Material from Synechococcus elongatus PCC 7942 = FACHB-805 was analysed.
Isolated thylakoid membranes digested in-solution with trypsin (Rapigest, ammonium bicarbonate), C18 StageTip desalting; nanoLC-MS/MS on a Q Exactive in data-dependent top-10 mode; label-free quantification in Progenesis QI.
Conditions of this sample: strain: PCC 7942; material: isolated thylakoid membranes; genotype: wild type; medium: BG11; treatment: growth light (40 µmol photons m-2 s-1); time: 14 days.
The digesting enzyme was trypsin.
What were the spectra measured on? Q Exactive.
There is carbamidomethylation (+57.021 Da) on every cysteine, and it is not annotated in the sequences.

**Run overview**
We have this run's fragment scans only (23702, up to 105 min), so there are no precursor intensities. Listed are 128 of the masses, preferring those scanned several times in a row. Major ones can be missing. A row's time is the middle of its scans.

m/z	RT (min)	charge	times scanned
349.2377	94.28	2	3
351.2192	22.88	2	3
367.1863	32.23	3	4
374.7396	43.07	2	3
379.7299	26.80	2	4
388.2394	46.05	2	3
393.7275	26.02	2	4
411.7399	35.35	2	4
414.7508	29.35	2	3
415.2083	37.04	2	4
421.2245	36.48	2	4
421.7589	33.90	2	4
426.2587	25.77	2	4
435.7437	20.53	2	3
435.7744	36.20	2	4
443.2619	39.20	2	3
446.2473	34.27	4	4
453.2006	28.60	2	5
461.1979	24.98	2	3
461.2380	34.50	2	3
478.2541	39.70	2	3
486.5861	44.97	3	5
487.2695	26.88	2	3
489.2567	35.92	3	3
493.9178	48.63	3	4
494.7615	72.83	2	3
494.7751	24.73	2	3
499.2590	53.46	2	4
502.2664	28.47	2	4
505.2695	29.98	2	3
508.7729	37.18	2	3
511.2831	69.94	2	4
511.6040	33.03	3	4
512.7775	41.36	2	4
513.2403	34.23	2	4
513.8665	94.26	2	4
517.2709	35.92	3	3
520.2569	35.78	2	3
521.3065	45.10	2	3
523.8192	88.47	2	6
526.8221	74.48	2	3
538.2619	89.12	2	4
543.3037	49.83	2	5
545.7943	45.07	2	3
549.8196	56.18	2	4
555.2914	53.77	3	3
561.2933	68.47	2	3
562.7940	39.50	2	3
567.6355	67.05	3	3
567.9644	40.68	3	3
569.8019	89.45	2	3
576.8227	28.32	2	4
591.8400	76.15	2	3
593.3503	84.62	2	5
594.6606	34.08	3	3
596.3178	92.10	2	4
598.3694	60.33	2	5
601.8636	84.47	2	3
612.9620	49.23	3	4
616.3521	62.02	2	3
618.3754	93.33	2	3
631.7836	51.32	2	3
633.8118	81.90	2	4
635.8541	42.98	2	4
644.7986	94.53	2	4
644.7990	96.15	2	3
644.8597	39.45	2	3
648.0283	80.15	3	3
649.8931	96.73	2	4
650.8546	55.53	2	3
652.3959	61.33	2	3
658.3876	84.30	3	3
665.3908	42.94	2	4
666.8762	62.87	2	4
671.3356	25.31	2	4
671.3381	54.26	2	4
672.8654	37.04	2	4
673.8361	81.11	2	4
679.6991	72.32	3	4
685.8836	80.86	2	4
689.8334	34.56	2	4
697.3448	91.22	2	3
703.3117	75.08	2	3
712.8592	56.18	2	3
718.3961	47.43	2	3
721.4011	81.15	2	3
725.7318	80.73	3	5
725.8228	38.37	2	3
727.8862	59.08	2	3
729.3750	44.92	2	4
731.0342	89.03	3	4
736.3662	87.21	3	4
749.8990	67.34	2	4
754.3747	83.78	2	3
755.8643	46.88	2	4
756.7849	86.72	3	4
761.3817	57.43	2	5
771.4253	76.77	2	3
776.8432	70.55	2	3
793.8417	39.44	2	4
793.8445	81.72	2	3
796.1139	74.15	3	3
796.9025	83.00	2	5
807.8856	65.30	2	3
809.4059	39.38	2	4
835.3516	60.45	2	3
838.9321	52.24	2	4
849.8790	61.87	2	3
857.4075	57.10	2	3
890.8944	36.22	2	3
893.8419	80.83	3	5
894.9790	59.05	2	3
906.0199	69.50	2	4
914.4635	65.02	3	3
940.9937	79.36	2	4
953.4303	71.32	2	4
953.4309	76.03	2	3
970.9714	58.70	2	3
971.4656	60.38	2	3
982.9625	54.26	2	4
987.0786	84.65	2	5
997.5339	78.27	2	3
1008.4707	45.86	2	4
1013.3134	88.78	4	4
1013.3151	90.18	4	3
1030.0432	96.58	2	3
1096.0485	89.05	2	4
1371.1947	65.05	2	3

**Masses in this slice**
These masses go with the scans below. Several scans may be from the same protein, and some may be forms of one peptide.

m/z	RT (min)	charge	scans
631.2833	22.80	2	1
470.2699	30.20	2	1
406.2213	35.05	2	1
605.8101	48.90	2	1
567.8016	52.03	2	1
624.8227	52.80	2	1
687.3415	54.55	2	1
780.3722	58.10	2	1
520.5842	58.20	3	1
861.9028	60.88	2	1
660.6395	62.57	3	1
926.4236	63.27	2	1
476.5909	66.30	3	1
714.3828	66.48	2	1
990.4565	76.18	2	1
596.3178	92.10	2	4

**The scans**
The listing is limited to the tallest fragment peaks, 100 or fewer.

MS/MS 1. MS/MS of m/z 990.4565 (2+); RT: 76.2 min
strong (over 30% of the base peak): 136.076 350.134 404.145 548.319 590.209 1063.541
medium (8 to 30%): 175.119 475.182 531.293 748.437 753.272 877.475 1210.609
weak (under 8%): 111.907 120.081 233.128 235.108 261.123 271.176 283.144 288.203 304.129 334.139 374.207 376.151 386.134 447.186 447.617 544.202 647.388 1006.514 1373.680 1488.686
Peak identities: 120.08 -> imm(F); 136.08 -> imm(Y); 175.12 -> y1; 233.13 -> int(PY-CO); 235.11 -> int(YA); 261.12 -> int(PY); 271.18 -> y2-NH3; 288.20 -> y2; 334.14 -> int(FGE); 350.13 -> int(YAD); 374.21 -> int(PYL); 404.15 -> b3-NH3; 475.18 -> b4-NH3; 531.29 -> y4-NH3; 548.32 -> y4; 590.21 -> b5-NH3; 647.39 -> y5; 748.44 -> y6; 753.27 -> b6-NH3; 877.48 -> y7; 1006.51 -> y8; 1063.54 -> y9; 1210.61 -> y10; 1373.68 -> y11; 1488.69 -> y12
Best hit: QEYADYFGEETVPYLR
Chance of being right: 99%
From: Phycobiliprotein ApcE (apcE, P28035)

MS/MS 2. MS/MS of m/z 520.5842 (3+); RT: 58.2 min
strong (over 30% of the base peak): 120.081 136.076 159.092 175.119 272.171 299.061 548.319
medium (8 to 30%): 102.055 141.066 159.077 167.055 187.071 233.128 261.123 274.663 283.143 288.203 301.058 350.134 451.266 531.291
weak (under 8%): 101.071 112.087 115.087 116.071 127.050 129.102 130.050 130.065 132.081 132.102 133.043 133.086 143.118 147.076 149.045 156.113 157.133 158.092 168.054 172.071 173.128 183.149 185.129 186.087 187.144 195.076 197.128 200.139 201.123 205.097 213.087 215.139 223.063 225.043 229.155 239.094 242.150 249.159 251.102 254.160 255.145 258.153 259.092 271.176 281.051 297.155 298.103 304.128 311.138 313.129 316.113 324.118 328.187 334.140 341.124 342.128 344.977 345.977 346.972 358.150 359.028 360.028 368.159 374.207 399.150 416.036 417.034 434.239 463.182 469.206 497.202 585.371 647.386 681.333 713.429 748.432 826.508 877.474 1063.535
Compared with scan 1, this peptide measures about 420.17 Da lighter. The peaks in common include that scan's y1, y2, y4, y5, y6, y7 and y9.
Peak identities: 102.06 -> imm(E); 112.09 -> imm(R-NH3); 120.08 -> imm(F); 136.08 -> imm(Y); 158.09 -> y1-NH3; 159.08 -> a2; 173.13 -> int(TV-CO); 175.12 -> y1; 187.07 -> b2; 197.13 -> int(VP); 201.12 -> int(TV); 205.10 -> int(FG); 233.13 -> int(PY-CO); 259.09 -> int(EE); 261.12 -> int(PY); 271.18 -> y2-NH3; 274.66 -> y4^2; 283.14 -> int(YF-CO); 288.20 -> y2; 298.10 -> int(GEE-H2O); 311.14 -> int(YF); 316.11 -> int(GEE); 334.14 -> int(FGE); 350.13 -> b3; 368.16 -> int(YFG); 374.21 -> int(PYL); 434.24 -> y3-NH3; 451.27 -> y3; 463.18 -> int(FGEE); 469.21 -> a4; 497.20 -> b4; 531.29 -> y4-NH3; 548.32 -> y4; 647.39 -> y5; 748.43 -> y6; 877.47 -> y7; 1063.54 -> y9
Best hit: ADYFGEETVPYLR
Chance of being right: 99%
From: Phycobiliprotein ApcE (apcE, P28035)

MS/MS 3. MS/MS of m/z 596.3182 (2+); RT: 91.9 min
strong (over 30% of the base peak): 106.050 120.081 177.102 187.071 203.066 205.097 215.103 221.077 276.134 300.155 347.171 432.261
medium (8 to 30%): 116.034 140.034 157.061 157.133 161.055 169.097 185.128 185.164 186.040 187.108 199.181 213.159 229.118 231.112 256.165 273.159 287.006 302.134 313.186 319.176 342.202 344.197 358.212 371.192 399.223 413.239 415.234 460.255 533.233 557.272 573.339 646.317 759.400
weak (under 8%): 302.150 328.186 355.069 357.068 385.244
Peak identities: 106.05 -> y1; 120.08 -> imm(F); 157.13 -> int(AL-CO); 177.10 -> a2; 185.13 -> int(AL); 185.16 -> int(LV-CO); 187.07 -> int(DA); 187.11 -> int(VD-CO); 203.07 -> y2-H2O; 205.10 -> b2; 213.16 -> int(LV); 215.10 -> int(VD); 221.08 -> y2; 229.12 -> int(ID); 256.17 -> int(AAL); 276.13 -> b3; 300.16 -> int(IDA); 302.13 -> y3-H2O; 319.18 -> a4; 328.19 -> int(LVD); 342.20 -> int(LID); 347.17 -> b4; 399.22 -> int(DALV); 413.24 -> int(ALID); 432.26 -> a5; 460.26 -> b5; 573.34 -> b6; 759.40 -> b8
Best hit: GFAALIDALVDS
Chance of being right: 99%
From: Phycobiliprotein ApcE (apcE, P28035)

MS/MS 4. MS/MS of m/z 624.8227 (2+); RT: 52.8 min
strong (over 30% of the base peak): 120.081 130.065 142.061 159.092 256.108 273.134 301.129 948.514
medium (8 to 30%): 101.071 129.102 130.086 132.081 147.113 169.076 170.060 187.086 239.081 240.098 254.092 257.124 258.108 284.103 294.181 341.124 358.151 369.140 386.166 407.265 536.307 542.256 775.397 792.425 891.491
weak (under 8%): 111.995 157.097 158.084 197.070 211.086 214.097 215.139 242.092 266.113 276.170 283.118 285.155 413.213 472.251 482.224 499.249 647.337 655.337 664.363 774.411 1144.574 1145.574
Peak identities: 101.07 -> imm(Q); 120.08 -> imm(F); 129.10 -> y1-H2O; 130.09 -> y1-NH3; 147.11 -> y1; 157.10 -> int(GV); 159.09 -> imm(W); 240.10 -> int(QE-H2O); 257.12 -> int(QQ); 258.11 -> int(QE); 273.13 -> a2; 276.17 -> y2-H2O; 283.12 -> b2-H2O; 284.10 -> b2-NH3; 285.16 -> int(GVQ); 294.18 -> y2; 301.13 -> b2; 341.12 -> b3-NH3; 358.15 -> b3; 386.17 -> int(QQE); 407.27 -> y3; 413.21 -> int(GVQQ); 499.25 -> int(QQEL); 536.31 -> y4; 647.34 -> y5-NH3; 664.36 -> y5; 774.41 -> y6-H2O; 775.40 -> y6-NH3; 792.43 -> y6; 891.49 -> y7; 948.51 -> y8
Best hit: NWGVQQELFK
Chance of being right: 99%
From: Phycobiliprotein ApcE (apcE, P28035)

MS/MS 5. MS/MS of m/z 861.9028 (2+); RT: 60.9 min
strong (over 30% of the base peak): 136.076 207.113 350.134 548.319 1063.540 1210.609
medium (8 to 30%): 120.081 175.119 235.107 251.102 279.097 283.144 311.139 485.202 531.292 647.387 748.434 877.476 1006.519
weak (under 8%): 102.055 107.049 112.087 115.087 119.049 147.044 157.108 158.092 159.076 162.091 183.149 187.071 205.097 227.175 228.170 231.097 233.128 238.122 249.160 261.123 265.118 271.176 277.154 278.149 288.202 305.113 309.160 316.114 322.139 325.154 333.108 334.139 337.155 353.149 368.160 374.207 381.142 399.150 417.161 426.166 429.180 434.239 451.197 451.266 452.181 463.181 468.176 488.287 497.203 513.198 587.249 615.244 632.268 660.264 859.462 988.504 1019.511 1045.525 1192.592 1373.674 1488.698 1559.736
Compared with scan 2, this peptide measures about 163.06 Da heavier. Recurring here: that scan's y1, y2, y3, y4, y5, y6, y7 and y9. Moved by the same mass: that scan's b2 to 350.13 (b3 here), b3 to 513.20 (b4 here), b4 to 660.26 (b5 here).
Peak identities: 102.06 -> imm(E); 112.09 -> imm(R-NH3); 120.08 -> imm(F); 136.08 -> imm(Y); 157.11 -> y1-H2O; 158.09 -> y1-NH3; 159.08 -> int(AD-CO); 175.12 -> y1; 187.07 -> int(AD); 205.10 -> int(FG); 207.11 -> a2; 231.10 -> int(ET); 233.13 -> int(PY-CO); 235.11 -> b2; 249.16 -> int(YL-CO); 251.10 -> int(DY-CO); 261.12 -> int(PY); 271.18 -> y2-NH3; 277.15 -> int(YL); 279.10 -> int(DY); 283.14 -> int(YF-CO); 288.20 -> y2; 311.14 -> int(YF); 316.11 -> int(GEE); 322.14 -> a3; 334.14 -> int(FGE); 350.13 -> b3; 368.16 -> int(YFG); 374.21 -> int(PYL); 417.16 -> int(GEET); 426.17 -> int(DYF); 434.24 -> y3-NH3; 451.27 -> y3; 463.18 -> int(FGEE); 485.20 -> a4; 497.20 -> int(ADYF); 513.20 -> b4; 531.29 -> y4-NH3; 548.32 -> y4; 632.27 -> a5; 647.39 -> y5; 660.26 -> b5; 748.43 -> y6; 859.46 -> y7-H2O; 877.48 -> y7; 988.50 -> y8-H2O; 1006.52 -> y8; 1045.53 -> y9-H2O; 1063.54 -> y9; 1192.59 -> y10-H2O; 1210.61 -> y10; 1373.67 -> y11; 1488.70 -> y12; 1559.74 -> y13
Best hit: YADYFGEETVPYLR
Chance of being right: 99%
From: Phycobiliprotein ApcE (apcE, P28035)

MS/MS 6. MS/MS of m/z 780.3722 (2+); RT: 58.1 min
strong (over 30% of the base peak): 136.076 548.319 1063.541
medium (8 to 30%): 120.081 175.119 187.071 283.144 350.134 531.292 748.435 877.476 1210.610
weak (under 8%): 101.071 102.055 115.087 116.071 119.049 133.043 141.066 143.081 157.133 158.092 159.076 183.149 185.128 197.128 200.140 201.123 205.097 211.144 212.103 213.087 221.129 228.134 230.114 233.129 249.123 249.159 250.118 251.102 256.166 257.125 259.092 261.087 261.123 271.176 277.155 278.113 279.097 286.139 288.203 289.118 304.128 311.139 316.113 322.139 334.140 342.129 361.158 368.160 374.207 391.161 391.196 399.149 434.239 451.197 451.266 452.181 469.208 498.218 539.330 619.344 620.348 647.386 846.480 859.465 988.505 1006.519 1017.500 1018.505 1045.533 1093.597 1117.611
The same neutral mass as scan 2, in a different charge state and at about the same time. The peaks in common include scan 2's y1, y2, y3, y4, y5, y6, y7 and y9.
Peak identities: 102.06 -> imm(E); 120.08 -> imm(F); 136.08 -> imm(Y); 158.09 -> y1-NH3; 159.08 -> a2; 175.12 -> y1; 187.07 -> b2; 197.13 -> int(VP); 201.12 -> int(TV); 205.10 -> int(FG); 233.13 -> int(PY-CO); 249.16 -> int(YL-CO); 251.10 -> int(DY-CO); 259.09 -> int(EE); 261.12 -> int(PY); 271.18 -> y2-NH3; 277.16 -> int(YL); 279.10 -> int(DY); 283.14 -> int(YF-CO); 288.20 -> y2; 311.14 -> int(YF); 316.11 -> int(GEE); 322.14 -> a3; 334.14 -> int(FGE); 350.13 -> b3; 368.16 -> int(YFG); 374.21 -> int(PYL); 434.24 -> y3-NH3; 451.27 -> y3; 531.29 -> y4-NH3; 548.32 -> y4; 647.39 -> y5; 748.44 -> y6; 859.47 -> y7-H2O; 877.48 -> y7; 988.51 -> y8-H2O; 1006.52 -> y8; 1045.53 -> y9-H2O; 1063.54 -> y9; 1210.61 -> y10
Best hit: ADYFGEETVPYLR
Chance of being right: 99%
From: Phycobiliprotein ApcE (apcE, P28035)

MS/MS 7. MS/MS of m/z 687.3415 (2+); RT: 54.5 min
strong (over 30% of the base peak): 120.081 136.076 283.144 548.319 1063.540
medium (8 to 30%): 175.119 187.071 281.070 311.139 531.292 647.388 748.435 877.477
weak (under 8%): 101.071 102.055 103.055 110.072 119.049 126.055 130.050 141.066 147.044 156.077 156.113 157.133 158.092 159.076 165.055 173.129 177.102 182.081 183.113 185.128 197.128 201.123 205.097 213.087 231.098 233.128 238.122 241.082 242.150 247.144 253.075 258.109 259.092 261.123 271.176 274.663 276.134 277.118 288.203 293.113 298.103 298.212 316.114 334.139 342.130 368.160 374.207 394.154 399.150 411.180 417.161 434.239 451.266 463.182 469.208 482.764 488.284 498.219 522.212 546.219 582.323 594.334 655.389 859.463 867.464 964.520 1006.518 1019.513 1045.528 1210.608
Relative to scan 6, the neutral mass is about 186.06 Da lighter. Shared peaks include scan 6's y3, y4, y5, y6, y7, y8, y9 and y10.
Peak identities: 102.06 -> imm(E); 120.08 -> imm(F); 136.08 -> imm(Y); 158.09 -> y1-NH3; 159.08 -> int(GE-CO); 173.13 -> int(TV-CO); 175.12 -> y1; 177.10 -> int(FG-CO); 183.11 -> int(TV-H2O); 187.07 -> int(GE); 197.13 -> int(VP); 201.12 -> int(TV); 205.10 -> int(FG); 213.09 -> int(ET-H2O); 231.10 -> int(ET); 233.13 -> int(PY-CO); 241.08 -> int(EE-H2O); 259.09 -> int(EE); 261.12 -> int(PY); 271.18 -> y2-NH3; 283.14 -> a2; 288.20 -> y2; 298.10 -> int(GEE-H2O); 311.14 -> b2; 316.11 -> int(GEE); 334.14 -> int(FGE); 368.16 -> b3; 374.21 -> int(PYL); 417.16 -> int(GEET); 434.24 -> y3-NH3; 451.27 -> y3; 463.18 -> int(FGEE); 531.29 -> y4-NH3; 548.32 -> y4; 647.39 -> y5; 748.44 -> y6; 859.46 -> y7-H2O; 877.48 -> y7; 1006.52 -> y8; 1045.53 -> y9-H2O; 1063.54 -> y9; 1210.61 -> y10
Best hit: YFGEETVPYLR
Chance of being right: 99%
From: Phycobiliprotein ApcE (apcE, P28035)

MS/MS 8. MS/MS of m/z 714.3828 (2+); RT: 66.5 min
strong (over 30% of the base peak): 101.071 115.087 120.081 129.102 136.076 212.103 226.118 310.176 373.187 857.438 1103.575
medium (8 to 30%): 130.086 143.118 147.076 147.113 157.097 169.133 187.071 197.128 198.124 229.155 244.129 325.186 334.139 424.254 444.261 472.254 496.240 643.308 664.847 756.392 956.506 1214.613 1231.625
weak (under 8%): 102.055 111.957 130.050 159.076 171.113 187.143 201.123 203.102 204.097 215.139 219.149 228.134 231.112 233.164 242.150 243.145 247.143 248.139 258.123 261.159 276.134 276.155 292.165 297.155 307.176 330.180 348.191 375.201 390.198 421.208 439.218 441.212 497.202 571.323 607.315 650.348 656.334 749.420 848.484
Peak identities: 101.07 -> imm(Q); 102.06 -> imm(E); 120.08 -> imm(F); 129.10 -> y1-H2O; 130.09 -> y1-NH3; 136.08 -> imm(Y); 147.11 -> y1; 159.08 -> int(GE-CO); 169.13 -> a2; 187.07 -> int(GE); 187.14 -> int(TL-CO); 197.13 -> b2; 198.12 -> int(PQ-CO); 201.12 -> int(VT); 215.14 -> int(TL); 219.15 -> int(FV-CO); 226.12 -> int(PQ); 233.16 -> int(LF-CO); 247.14 -> int(FV); 248.14 -> int(QF-CO); 261.16 -> int(LF); 276.13 -> int(QF); 292.17 -> y2-H2O; 307.18 -> b3-H2O; 310.18 -> y2; 325.19 -> b3; 330.18 -> int(FVT-H2O); 334.14 -> int(FGE); 348.19 -> int(FVT); 373.19 -> int(PQF); 375.20 -> int(QFV); 421.21 -> y3-H2O; 439.22 -> y3; 444.26 -> a4; 472.25 -> b4; 496.24 -> y4; 497.20 -> int(FGEY); 571.32 -> b5; 607.32 -> y10-H2O^2; 643.31 -> y5; 656.33 -> y11-NH3^2; 664.85 -> y11^2; 756.39 -> y6; 857.44 -> y7; 956.51 -> y8; 1103.58 -> y9; 1214.61 -> y10-NH3; 1231.63 -> y10
Best hit: VPQFVTLFGEYK
Chance of being right: 99%
From: Phycobiliprotein ApcE (apcE, P28035)

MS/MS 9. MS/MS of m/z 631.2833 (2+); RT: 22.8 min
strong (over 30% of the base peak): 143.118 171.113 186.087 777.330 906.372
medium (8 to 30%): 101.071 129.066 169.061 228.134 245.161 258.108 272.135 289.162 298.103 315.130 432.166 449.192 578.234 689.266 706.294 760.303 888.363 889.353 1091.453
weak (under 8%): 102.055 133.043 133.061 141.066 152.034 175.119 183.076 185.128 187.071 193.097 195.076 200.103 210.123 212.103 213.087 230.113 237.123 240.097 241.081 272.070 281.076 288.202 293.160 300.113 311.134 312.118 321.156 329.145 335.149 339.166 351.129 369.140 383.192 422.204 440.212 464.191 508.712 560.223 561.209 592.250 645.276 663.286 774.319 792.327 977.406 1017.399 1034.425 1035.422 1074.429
Peak identities: 101.07 -> imm(Q); 102.06 -> imm(E); 133.04 -> imm(C(cam)); 133.06 -> y1; 143.12 -> a2; 171.11 -> b2; 186.09 -> int(GQ); 200.10 -> int(AQ); 210.12 -> b3-H2O; 228.13 -> b3; 230.11 -> int(QE-CO); 240.10 -> int(QE-H2O); 258.11 -> int(QE); 272.14 -> y2-NH3; 289.16 -> y2; 311.13 -> int(QEA-H2O); 315.13 -> int(GQE); 329.15 -> int(QEA); 339.17 -> b4-NH3; 432.17 -> y3-NH3; 449.19 -> y3; 508.71 -> y8-H2O^2; 560.22 -> y4-H2O; 561.21 -> y4-NH3; 578.23 -> y4; 689.27 -> y5-NH3; 706.29 -> y5; 760.30 -> y6-NH3; 777.33 -> y6; 888.36 -> y7-H2O; 889.35 -> y7-NH3; 906.37 -> y7; 1017.40 -> y8-NH3; 1034.43 -> y8; 1035.42 -> y8+i; 1074.43 -> y9-NH3; 1091.45 -> y9
Best hit: GLGQEAQECRN
Chance of being right: 99%
From: Phycobiliprotein ApcE (apcE, P28035)

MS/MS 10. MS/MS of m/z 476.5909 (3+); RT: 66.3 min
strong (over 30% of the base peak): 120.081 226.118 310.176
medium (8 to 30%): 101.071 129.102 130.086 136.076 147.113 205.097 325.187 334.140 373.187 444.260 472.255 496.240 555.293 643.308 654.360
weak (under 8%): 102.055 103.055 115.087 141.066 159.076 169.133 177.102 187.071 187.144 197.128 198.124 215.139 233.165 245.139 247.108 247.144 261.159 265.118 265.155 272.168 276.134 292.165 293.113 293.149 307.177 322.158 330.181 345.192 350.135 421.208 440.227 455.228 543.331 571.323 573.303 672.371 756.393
Same neutral mass as scan 8, at another charge and at about the same time. Shared peaks include that scan's b3, b4, b5, y1, y2, y4, y5 and y6.
Peak identities: 101.07 -> imm(Q); 102.06 -> imm(E); 120.08 -> imm(F); 129.10 -> y1-H2O; 130.09 -> y1-NH3; 136.08 -> imm(Y); 147.11 -> y1; 159.08 -> int(GE-CO); 169.13 -> a2; 177.10 -> int(FG-CO); 187.07 -> int(GE); 187.14 -> int(TL-CO); 197.13 -> b2; 198.12 -> int(PQ-CO); 205.10 -> int(FG); 215.14 -> int(TL); 226.12 -> int(PQ); 233.17 -> int(LF-CO); 247.14 -> int(FV); 261.16 -> int(LF); 265.12 -> int(EY-CO); 276.13 -> int(QF); 292.17 -> y2-H2O; 293.11 -> int(EY); 293.15 -> y2-NH3; 307.18 -> b3-H2O; 310.18 -> y2; 322.16 -> y5^2; 325.19 -> b3; 334.14 -> int(FGE); 350.14 -> int(GEY); 373.19 -> int(PQF); 421.21 -> y3-H2O; 444.26 -> a4; 455.23 -> b4-NH3; 472.26 -> b4; 496.24 -> y4; 543.33 -> a5; 571.32 -> b5; 573.30 -> int(PQFVT); 643.31 -> y5; 654.36 -> b6-H2O; 672.37 -> b6; 756.39 -> y6
Best hit: VPQFVTLFGEYK
Chance of being right: 99%
From: Phycobiliprotein ApcE (apcE, P28035)

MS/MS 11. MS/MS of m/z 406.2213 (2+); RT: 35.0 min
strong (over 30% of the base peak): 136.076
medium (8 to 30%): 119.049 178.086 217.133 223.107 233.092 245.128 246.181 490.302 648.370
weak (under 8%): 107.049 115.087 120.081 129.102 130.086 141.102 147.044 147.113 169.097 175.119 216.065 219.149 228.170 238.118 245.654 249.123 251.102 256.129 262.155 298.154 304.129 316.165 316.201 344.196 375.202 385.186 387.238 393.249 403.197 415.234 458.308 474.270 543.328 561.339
Peak identities: 120.08 -> imm(F); 129.10 -> y1-H2O; 130.09 -> y1-NH3; 136.08 -> imm(Y); 141.10 -> int(AP-CO); 147.11 -> y1; 169.10 -> int(AP); 217.13 -> int(PF-CO); 223.11 -> a2; 228.17 -> y2-H2O; 233.09 -> b2-H2O; 238.12 -> int(SAP-H2O); 245.13 -> int(PF); 245.65 -> y4^2; 246.18 -> y2; 251.10 -> b2; 256.13 -> int(SAP); 304.13 -> b3-H2O; 316.17 -> int(APF); 344.20 -> int(PFV); 393.25 -> y3; 403.20 -> int(SAPF); 415.23 -> int(APFV); 490.30 -> y4; 561.34 -> y5; 648.37 -> y6
Best hit: YSAPFVK
Chance of being right: 99%
From: Phycobiliprotein ApcE (apcE, P28035)

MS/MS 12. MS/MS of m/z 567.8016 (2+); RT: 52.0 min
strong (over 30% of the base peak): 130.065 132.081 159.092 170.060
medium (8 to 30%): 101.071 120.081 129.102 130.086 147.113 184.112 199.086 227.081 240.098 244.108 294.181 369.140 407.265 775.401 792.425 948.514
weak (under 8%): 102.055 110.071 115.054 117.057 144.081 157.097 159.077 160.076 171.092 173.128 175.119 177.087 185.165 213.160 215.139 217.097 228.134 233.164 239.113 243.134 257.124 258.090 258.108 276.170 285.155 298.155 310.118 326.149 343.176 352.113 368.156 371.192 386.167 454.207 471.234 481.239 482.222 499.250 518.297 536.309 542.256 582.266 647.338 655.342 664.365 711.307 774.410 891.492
Compared with scan 4, this peptide measures about 114.04 Da lighter. Recurring here: that scan's y1, y2, y3, y4, y5, y6, y7 and y8. Shifted by that mass: that scan's b3 to 244.11 (b2 here).
Peak identities: 101.07 -> imm(Q); 102.06 -> imm(E); 120.08 -> imm(F); 129.10 -> y1-H2O; 130.09 -> y1-NH3; 147.11 -> y1; 157.10 -> int(GV); 159.09 -> imm(W); 215.14 -> int(EL-CO); 228.13 -> int(VQ); 240.10 -> int(QE-H2O); 243.13 -> int(EL); 244.11 -> b2; 257.12 -> int(QQ); 258.11 -> int(QE); 276.17 -> y2-H2O; 285.16 -> int(GVQ); 294.18 -> y2; 343.18 -> b3; 368.16 -> int(QQE-H2O); 371.19 -> int(QEL); 386.17 -> int(QQE); 407.27 -> y3; 454.21 -> b4-NH3; 471.23 -> b4; 499.25 -> int(QQEL); 518.30 -> y4-H2O; 536.31 -> y4; 582.27 -> b5-NH3; 647.34 -> y5-NH3; 664.37 -> y5; 711.31 -> b6-NH3; 774.41 -> y6-H2O; 775.40 -> y6-NH3; 792.43 -> y6; 891.49 -> y7; 948.51 -> y8
Best hit: WGVQQELFK
Chance of being right: 99%
From: Phycobiliprotein ApcE (apcE, P28035)

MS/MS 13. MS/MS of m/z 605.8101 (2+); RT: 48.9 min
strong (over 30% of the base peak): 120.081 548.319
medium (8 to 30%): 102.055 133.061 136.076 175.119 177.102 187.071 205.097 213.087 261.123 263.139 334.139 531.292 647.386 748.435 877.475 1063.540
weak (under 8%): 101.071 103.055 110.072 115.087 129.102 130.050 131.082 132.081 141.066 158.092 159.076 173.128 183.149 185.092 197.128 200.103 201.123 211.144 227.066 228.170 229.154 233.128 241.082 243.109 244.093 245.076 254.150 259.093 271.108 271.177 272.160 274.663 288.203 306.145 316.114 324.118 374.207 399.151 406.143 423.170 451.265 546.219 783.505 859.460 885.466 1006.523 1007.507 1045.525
Compared with scan 7, this peptide measures about 163.06 Da lighter. The peaks in common include that scan's y2, y3, y4, y5, y6, y7, y8 and y9. Shifted by that mass: that scan's b3 to 205.10 (b2 here).
Peak identities: 102.06 -> imm(E); 120.08 -> imm(F); 136.08 -> imm(Y); 158.09 -> y1-NH3; 159.08 -> int(GE-CO); 173.13 -> int(TV-CO); 175.12 -> y1; 177.10 -> a2; 187.07 -> int(GE); 197.13 -> int(VP); 201.12 -> int(TV); 205.10 -> b2; 233.13 -> int(PY-CO); 241.08 -> int(EE-H2O); 259.09 -> int(EE); 261.12 -> int(PY); 271.18 -> y2-NH3; 288.20 -> y2; 306.15 -> a3; 316.11 -> int(GEE); 334.14 -> b3; 374.21 -> int(PYL); 451.27 -> y3; 531.29 -> y4-NH3; 546.22 -> b5-H2O; 548.32 -> y4; 647.39 -> y5; 748.44 -> y6; 859.46 -> y7-H2O; 877.48 -> y7; 1006.52 -> y8; 1045.53 -> y9-H2O; 1063.54 -> y9
Best hit: FGEETVPYLR
Chance of being right: 99%
From: Phycobiliprotein ApcE (apcE, P28035)

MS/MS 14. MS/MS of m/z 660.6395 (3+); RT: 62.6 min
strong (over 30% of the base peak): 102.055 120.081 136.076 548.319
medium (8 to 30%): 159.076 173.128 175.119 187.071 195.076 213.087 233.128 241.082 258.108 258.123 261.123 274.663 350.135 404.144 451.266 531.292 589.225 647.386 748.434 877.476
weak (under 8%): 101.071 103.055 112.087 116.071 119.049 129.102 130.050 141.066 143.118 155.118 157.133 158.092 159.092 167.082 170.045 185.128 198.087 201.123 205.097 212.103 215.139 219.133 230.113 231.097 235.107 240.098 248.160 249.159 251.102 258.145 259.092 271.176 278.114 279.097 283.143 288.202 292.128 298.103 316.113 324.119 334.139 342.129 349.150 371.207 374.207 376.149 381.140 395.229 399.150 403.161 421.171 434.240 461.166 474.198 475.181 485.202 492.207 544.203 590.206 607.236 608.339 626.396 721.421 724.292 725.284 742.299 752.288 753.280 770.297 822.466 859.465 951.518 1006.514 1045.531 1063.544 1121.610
Same neutral mass as scan 1, in a different charge state, but 14 min earlier. Recurring here: scan 1's y1, y2, y4, y5, y6, y7, y8 and y9.
Peak identities: 101.07 -> a1; 102.06 -> imm(E); 112.09 -> imm(R-NH3); 120.08 -> imm(F); 136.08 -> imm(Y); 158.09 -> y1-NH3; 159.08 -> int(AD-CO); 173.13 -> int(TV-CO); 175.12 -> y1; 187.07 -> int(AD); 201.12 -> int(TV); 205.10 -> int(FG); 213.09 -> int(ET-H2O); 230.11 -> a2; 231.10 -> int(ET); 233.13 -> int(PY-CO); 235.11 -> int(YA); 240.10 -> b2-H2O; 241.08 -> b2-NH3; 251.10 -> int(DY-CO); 258.11 -> b2; 259.09 -> int(EE); 261.12 -> int(PY); 271.18 -> y2-NH3; 274.66 -> y4^2; 279.10 -> int(DY); 288.20 -> y2; 298.10 -> int(GEE-H2O); 316.11 -> int(GEE); 334.14 -> int(FGE); 350.14 -> int(YAD); 374.21 -> int(PYL); 403.16 -> b3-H2O; 404.14 -> b3-NH3; 421.17 -> b3; 434.24 -> y3-NH3; 451.27 -> y3; 474.20 -> b4-H2O; 475.18 -> b4-NH3; 492.21 -> b4; 531.29 -> y4-NH3; 548.32 -> y4; 589.23 -> b5-H2O; 590.21 -> b5-NH3; 607.24 -> b5; 647.39 -> y5; 742.30 -> a6; 748.43 -> y6; 752.29 -> b6-H2O; 770.30 -> b6; 859.47 -> y7-H2O; 877.48 -> y7; 1006.51 -> y8; 1045.53 -> y9-H2O; 1063.54 -> y9
Best hit: QEYADYFGEETVPYLR
Chance of being right: 99%
From: Phycobiliprotein ApcE (apcE, P28035)

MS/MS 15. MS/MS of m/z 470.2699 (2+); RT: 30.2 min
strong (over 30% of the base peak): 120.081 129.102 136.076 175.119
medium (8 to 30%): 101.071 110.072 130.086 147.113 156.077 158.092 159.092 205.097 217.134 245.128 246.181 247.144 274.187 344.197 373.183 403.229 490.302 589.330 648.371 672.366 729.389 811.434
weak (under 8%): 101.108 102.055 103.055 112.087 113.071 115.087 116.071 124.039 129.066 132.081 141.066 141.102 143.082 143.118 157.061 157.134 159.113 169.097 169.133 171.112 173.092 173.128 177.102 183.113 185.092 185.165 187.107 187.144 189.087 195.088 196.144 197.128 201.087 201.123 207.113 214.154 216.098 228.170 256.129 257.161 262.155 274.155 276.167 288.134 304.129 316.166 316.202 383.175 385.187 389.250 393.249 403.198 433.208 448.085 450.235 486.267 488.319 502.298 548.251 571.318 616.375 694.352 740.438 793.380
Relative to scan 11, this peptide measures about 128.10 Da heavier. Shared peaks include that scan's y1, y2, y3, y4 and y6.
Peak identities: 101.11 -> a1; 120.08 -> imm(F); 129.10 -> y1-H2O; 130.09 -> y1-NH3; 136.08 -> imm(Y); 147.11 -> y1; 228.17 -> y2-H2O; 246.18 -> y2; 256.13 -> int(SAP); 274.16 -> b2-H2O; 316.17 -> int(APF); 344.20 -> int(PFV); 393.25 -> y3; 403.20 -> int(SAPF); 433.21 -> b4-NH3; 450.24 -> b4; 490.30 -> y4; 648.37 -> y6; 694.35 -> b6; 811.43 -> y7
Best hit: KYSAPFVK
Chance of being right: 99%
From: Phycobiliprotein ApcE (apcE, P28035)

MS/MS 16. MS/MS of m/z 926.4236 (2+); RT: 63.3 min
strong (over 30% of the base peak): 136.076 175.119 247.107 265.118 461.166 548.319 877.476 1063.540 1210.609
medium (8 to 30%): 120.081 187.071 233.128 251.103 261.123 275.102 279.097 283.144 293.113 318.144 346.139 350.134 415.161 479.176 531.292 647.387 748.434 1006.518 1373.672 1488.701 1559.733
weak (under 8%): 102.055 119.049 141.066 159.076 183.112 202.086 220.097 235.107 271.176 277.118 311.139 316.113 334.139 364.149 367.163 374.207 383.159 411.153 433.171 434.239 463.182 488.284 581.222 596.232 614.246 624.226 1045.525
Compared with scan 14, this peptide measures about 128.06 Da lighter. Recurring here: that scan's y1, y4, y5, y6, y7, y8 and y9. Shifted by that mass: scan 14's b3 to 293.11 (b2 here), b4 to 364.15 (b3 here), b5 to 479.18 (b4 here).
Peak identities: 102.06 -> a1; 120.08 -> imm(F); 136.08 -> imm(Y); 159.08 -> int(AD-CO); 175.12 -> y1; 187.07 -> int(AD); 233.13 -> int(PY-CO); 235.11 -> int(YA); 251.10 -> int(DY-CO); 261.12 -> int(PY); 265.12 -> a2; 271.18 -> y2-NH3; 275.10 -> b2-H2O; 279.10 -> int(DY); 283.14 -> int(YF-CO); 293.11 -> b2; 311.14 -> int(YF); 316.11 -> int(GEE); 334.14 -> int(FGE); 346.14 -> b3-H2O; 350.13 -> int(YAD); 364.15 -> b3; 374.21 -> int(PYL); 434.24 -> y3-NH3; 461.17 -> b4-H2O; 463.18 -> int(FGEE); 479.18 -> b4; 531.29 -> y4-NH3; 548.32 -> y4; 624.23 -> b5-H2O; 647.39 -> y5; 748.43 -> y6; 877.48 -> y7; 1006.52 -> y8; 1045.53 -> y9-H2O; 1063.54 -> y9; 1210.61 -> y10; 1373.67 -> y11; 1488.70 -> y12; 1559.73 -> y13
Best hit: EYADYFGEETVPYLR
Chance of being right: 99%
From: Phycobiliprotein ApcE (apcE, P28035)

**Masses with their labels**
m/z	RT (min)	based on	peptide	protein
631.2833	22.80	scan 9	GLGQEAQECRN	apcE
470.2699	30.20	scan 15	KYSAPFVK	apcE
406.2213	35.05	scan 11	YSAPFVK	apcE
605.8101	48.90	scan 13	FGEETVPYLR	apcE
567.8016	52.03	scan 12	WGVQQELFK	apcE
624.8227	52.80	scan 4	NWGVQQELFK	apcE
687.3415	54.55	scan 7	YFGEETVPYLR	apcE
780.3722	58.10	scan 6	ADYFGEETVPYLR	apcE
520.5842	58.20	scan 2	ADYFGEETVPYLR	apcE
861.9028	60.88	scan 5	YADYFGEETVPYLR	apcE
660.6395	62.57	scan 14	QEYADYFGEETVPYLR	apcE
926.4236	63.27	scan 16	EYADYFGEETVPYLR	apcE
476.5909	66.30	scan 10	VPQFVTLFGEYK	apcE
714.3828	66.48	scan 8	VPQFVTLFGEYK	apcE
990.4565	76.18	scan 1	QEYADYFGEETVPYLR	apcE
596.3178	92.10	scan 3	GFAALIDALVDS	apcE

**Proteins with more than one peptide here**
- Scans 1, 2, 3, 4, 5, 6, 7, 8, 9, 10, 11, 12, 13, 14, 15 and 16: 13 peptides of Phycobiliprotein ApcE (apcE, P28035). These scans cover residues 378-444 of its 705 residues.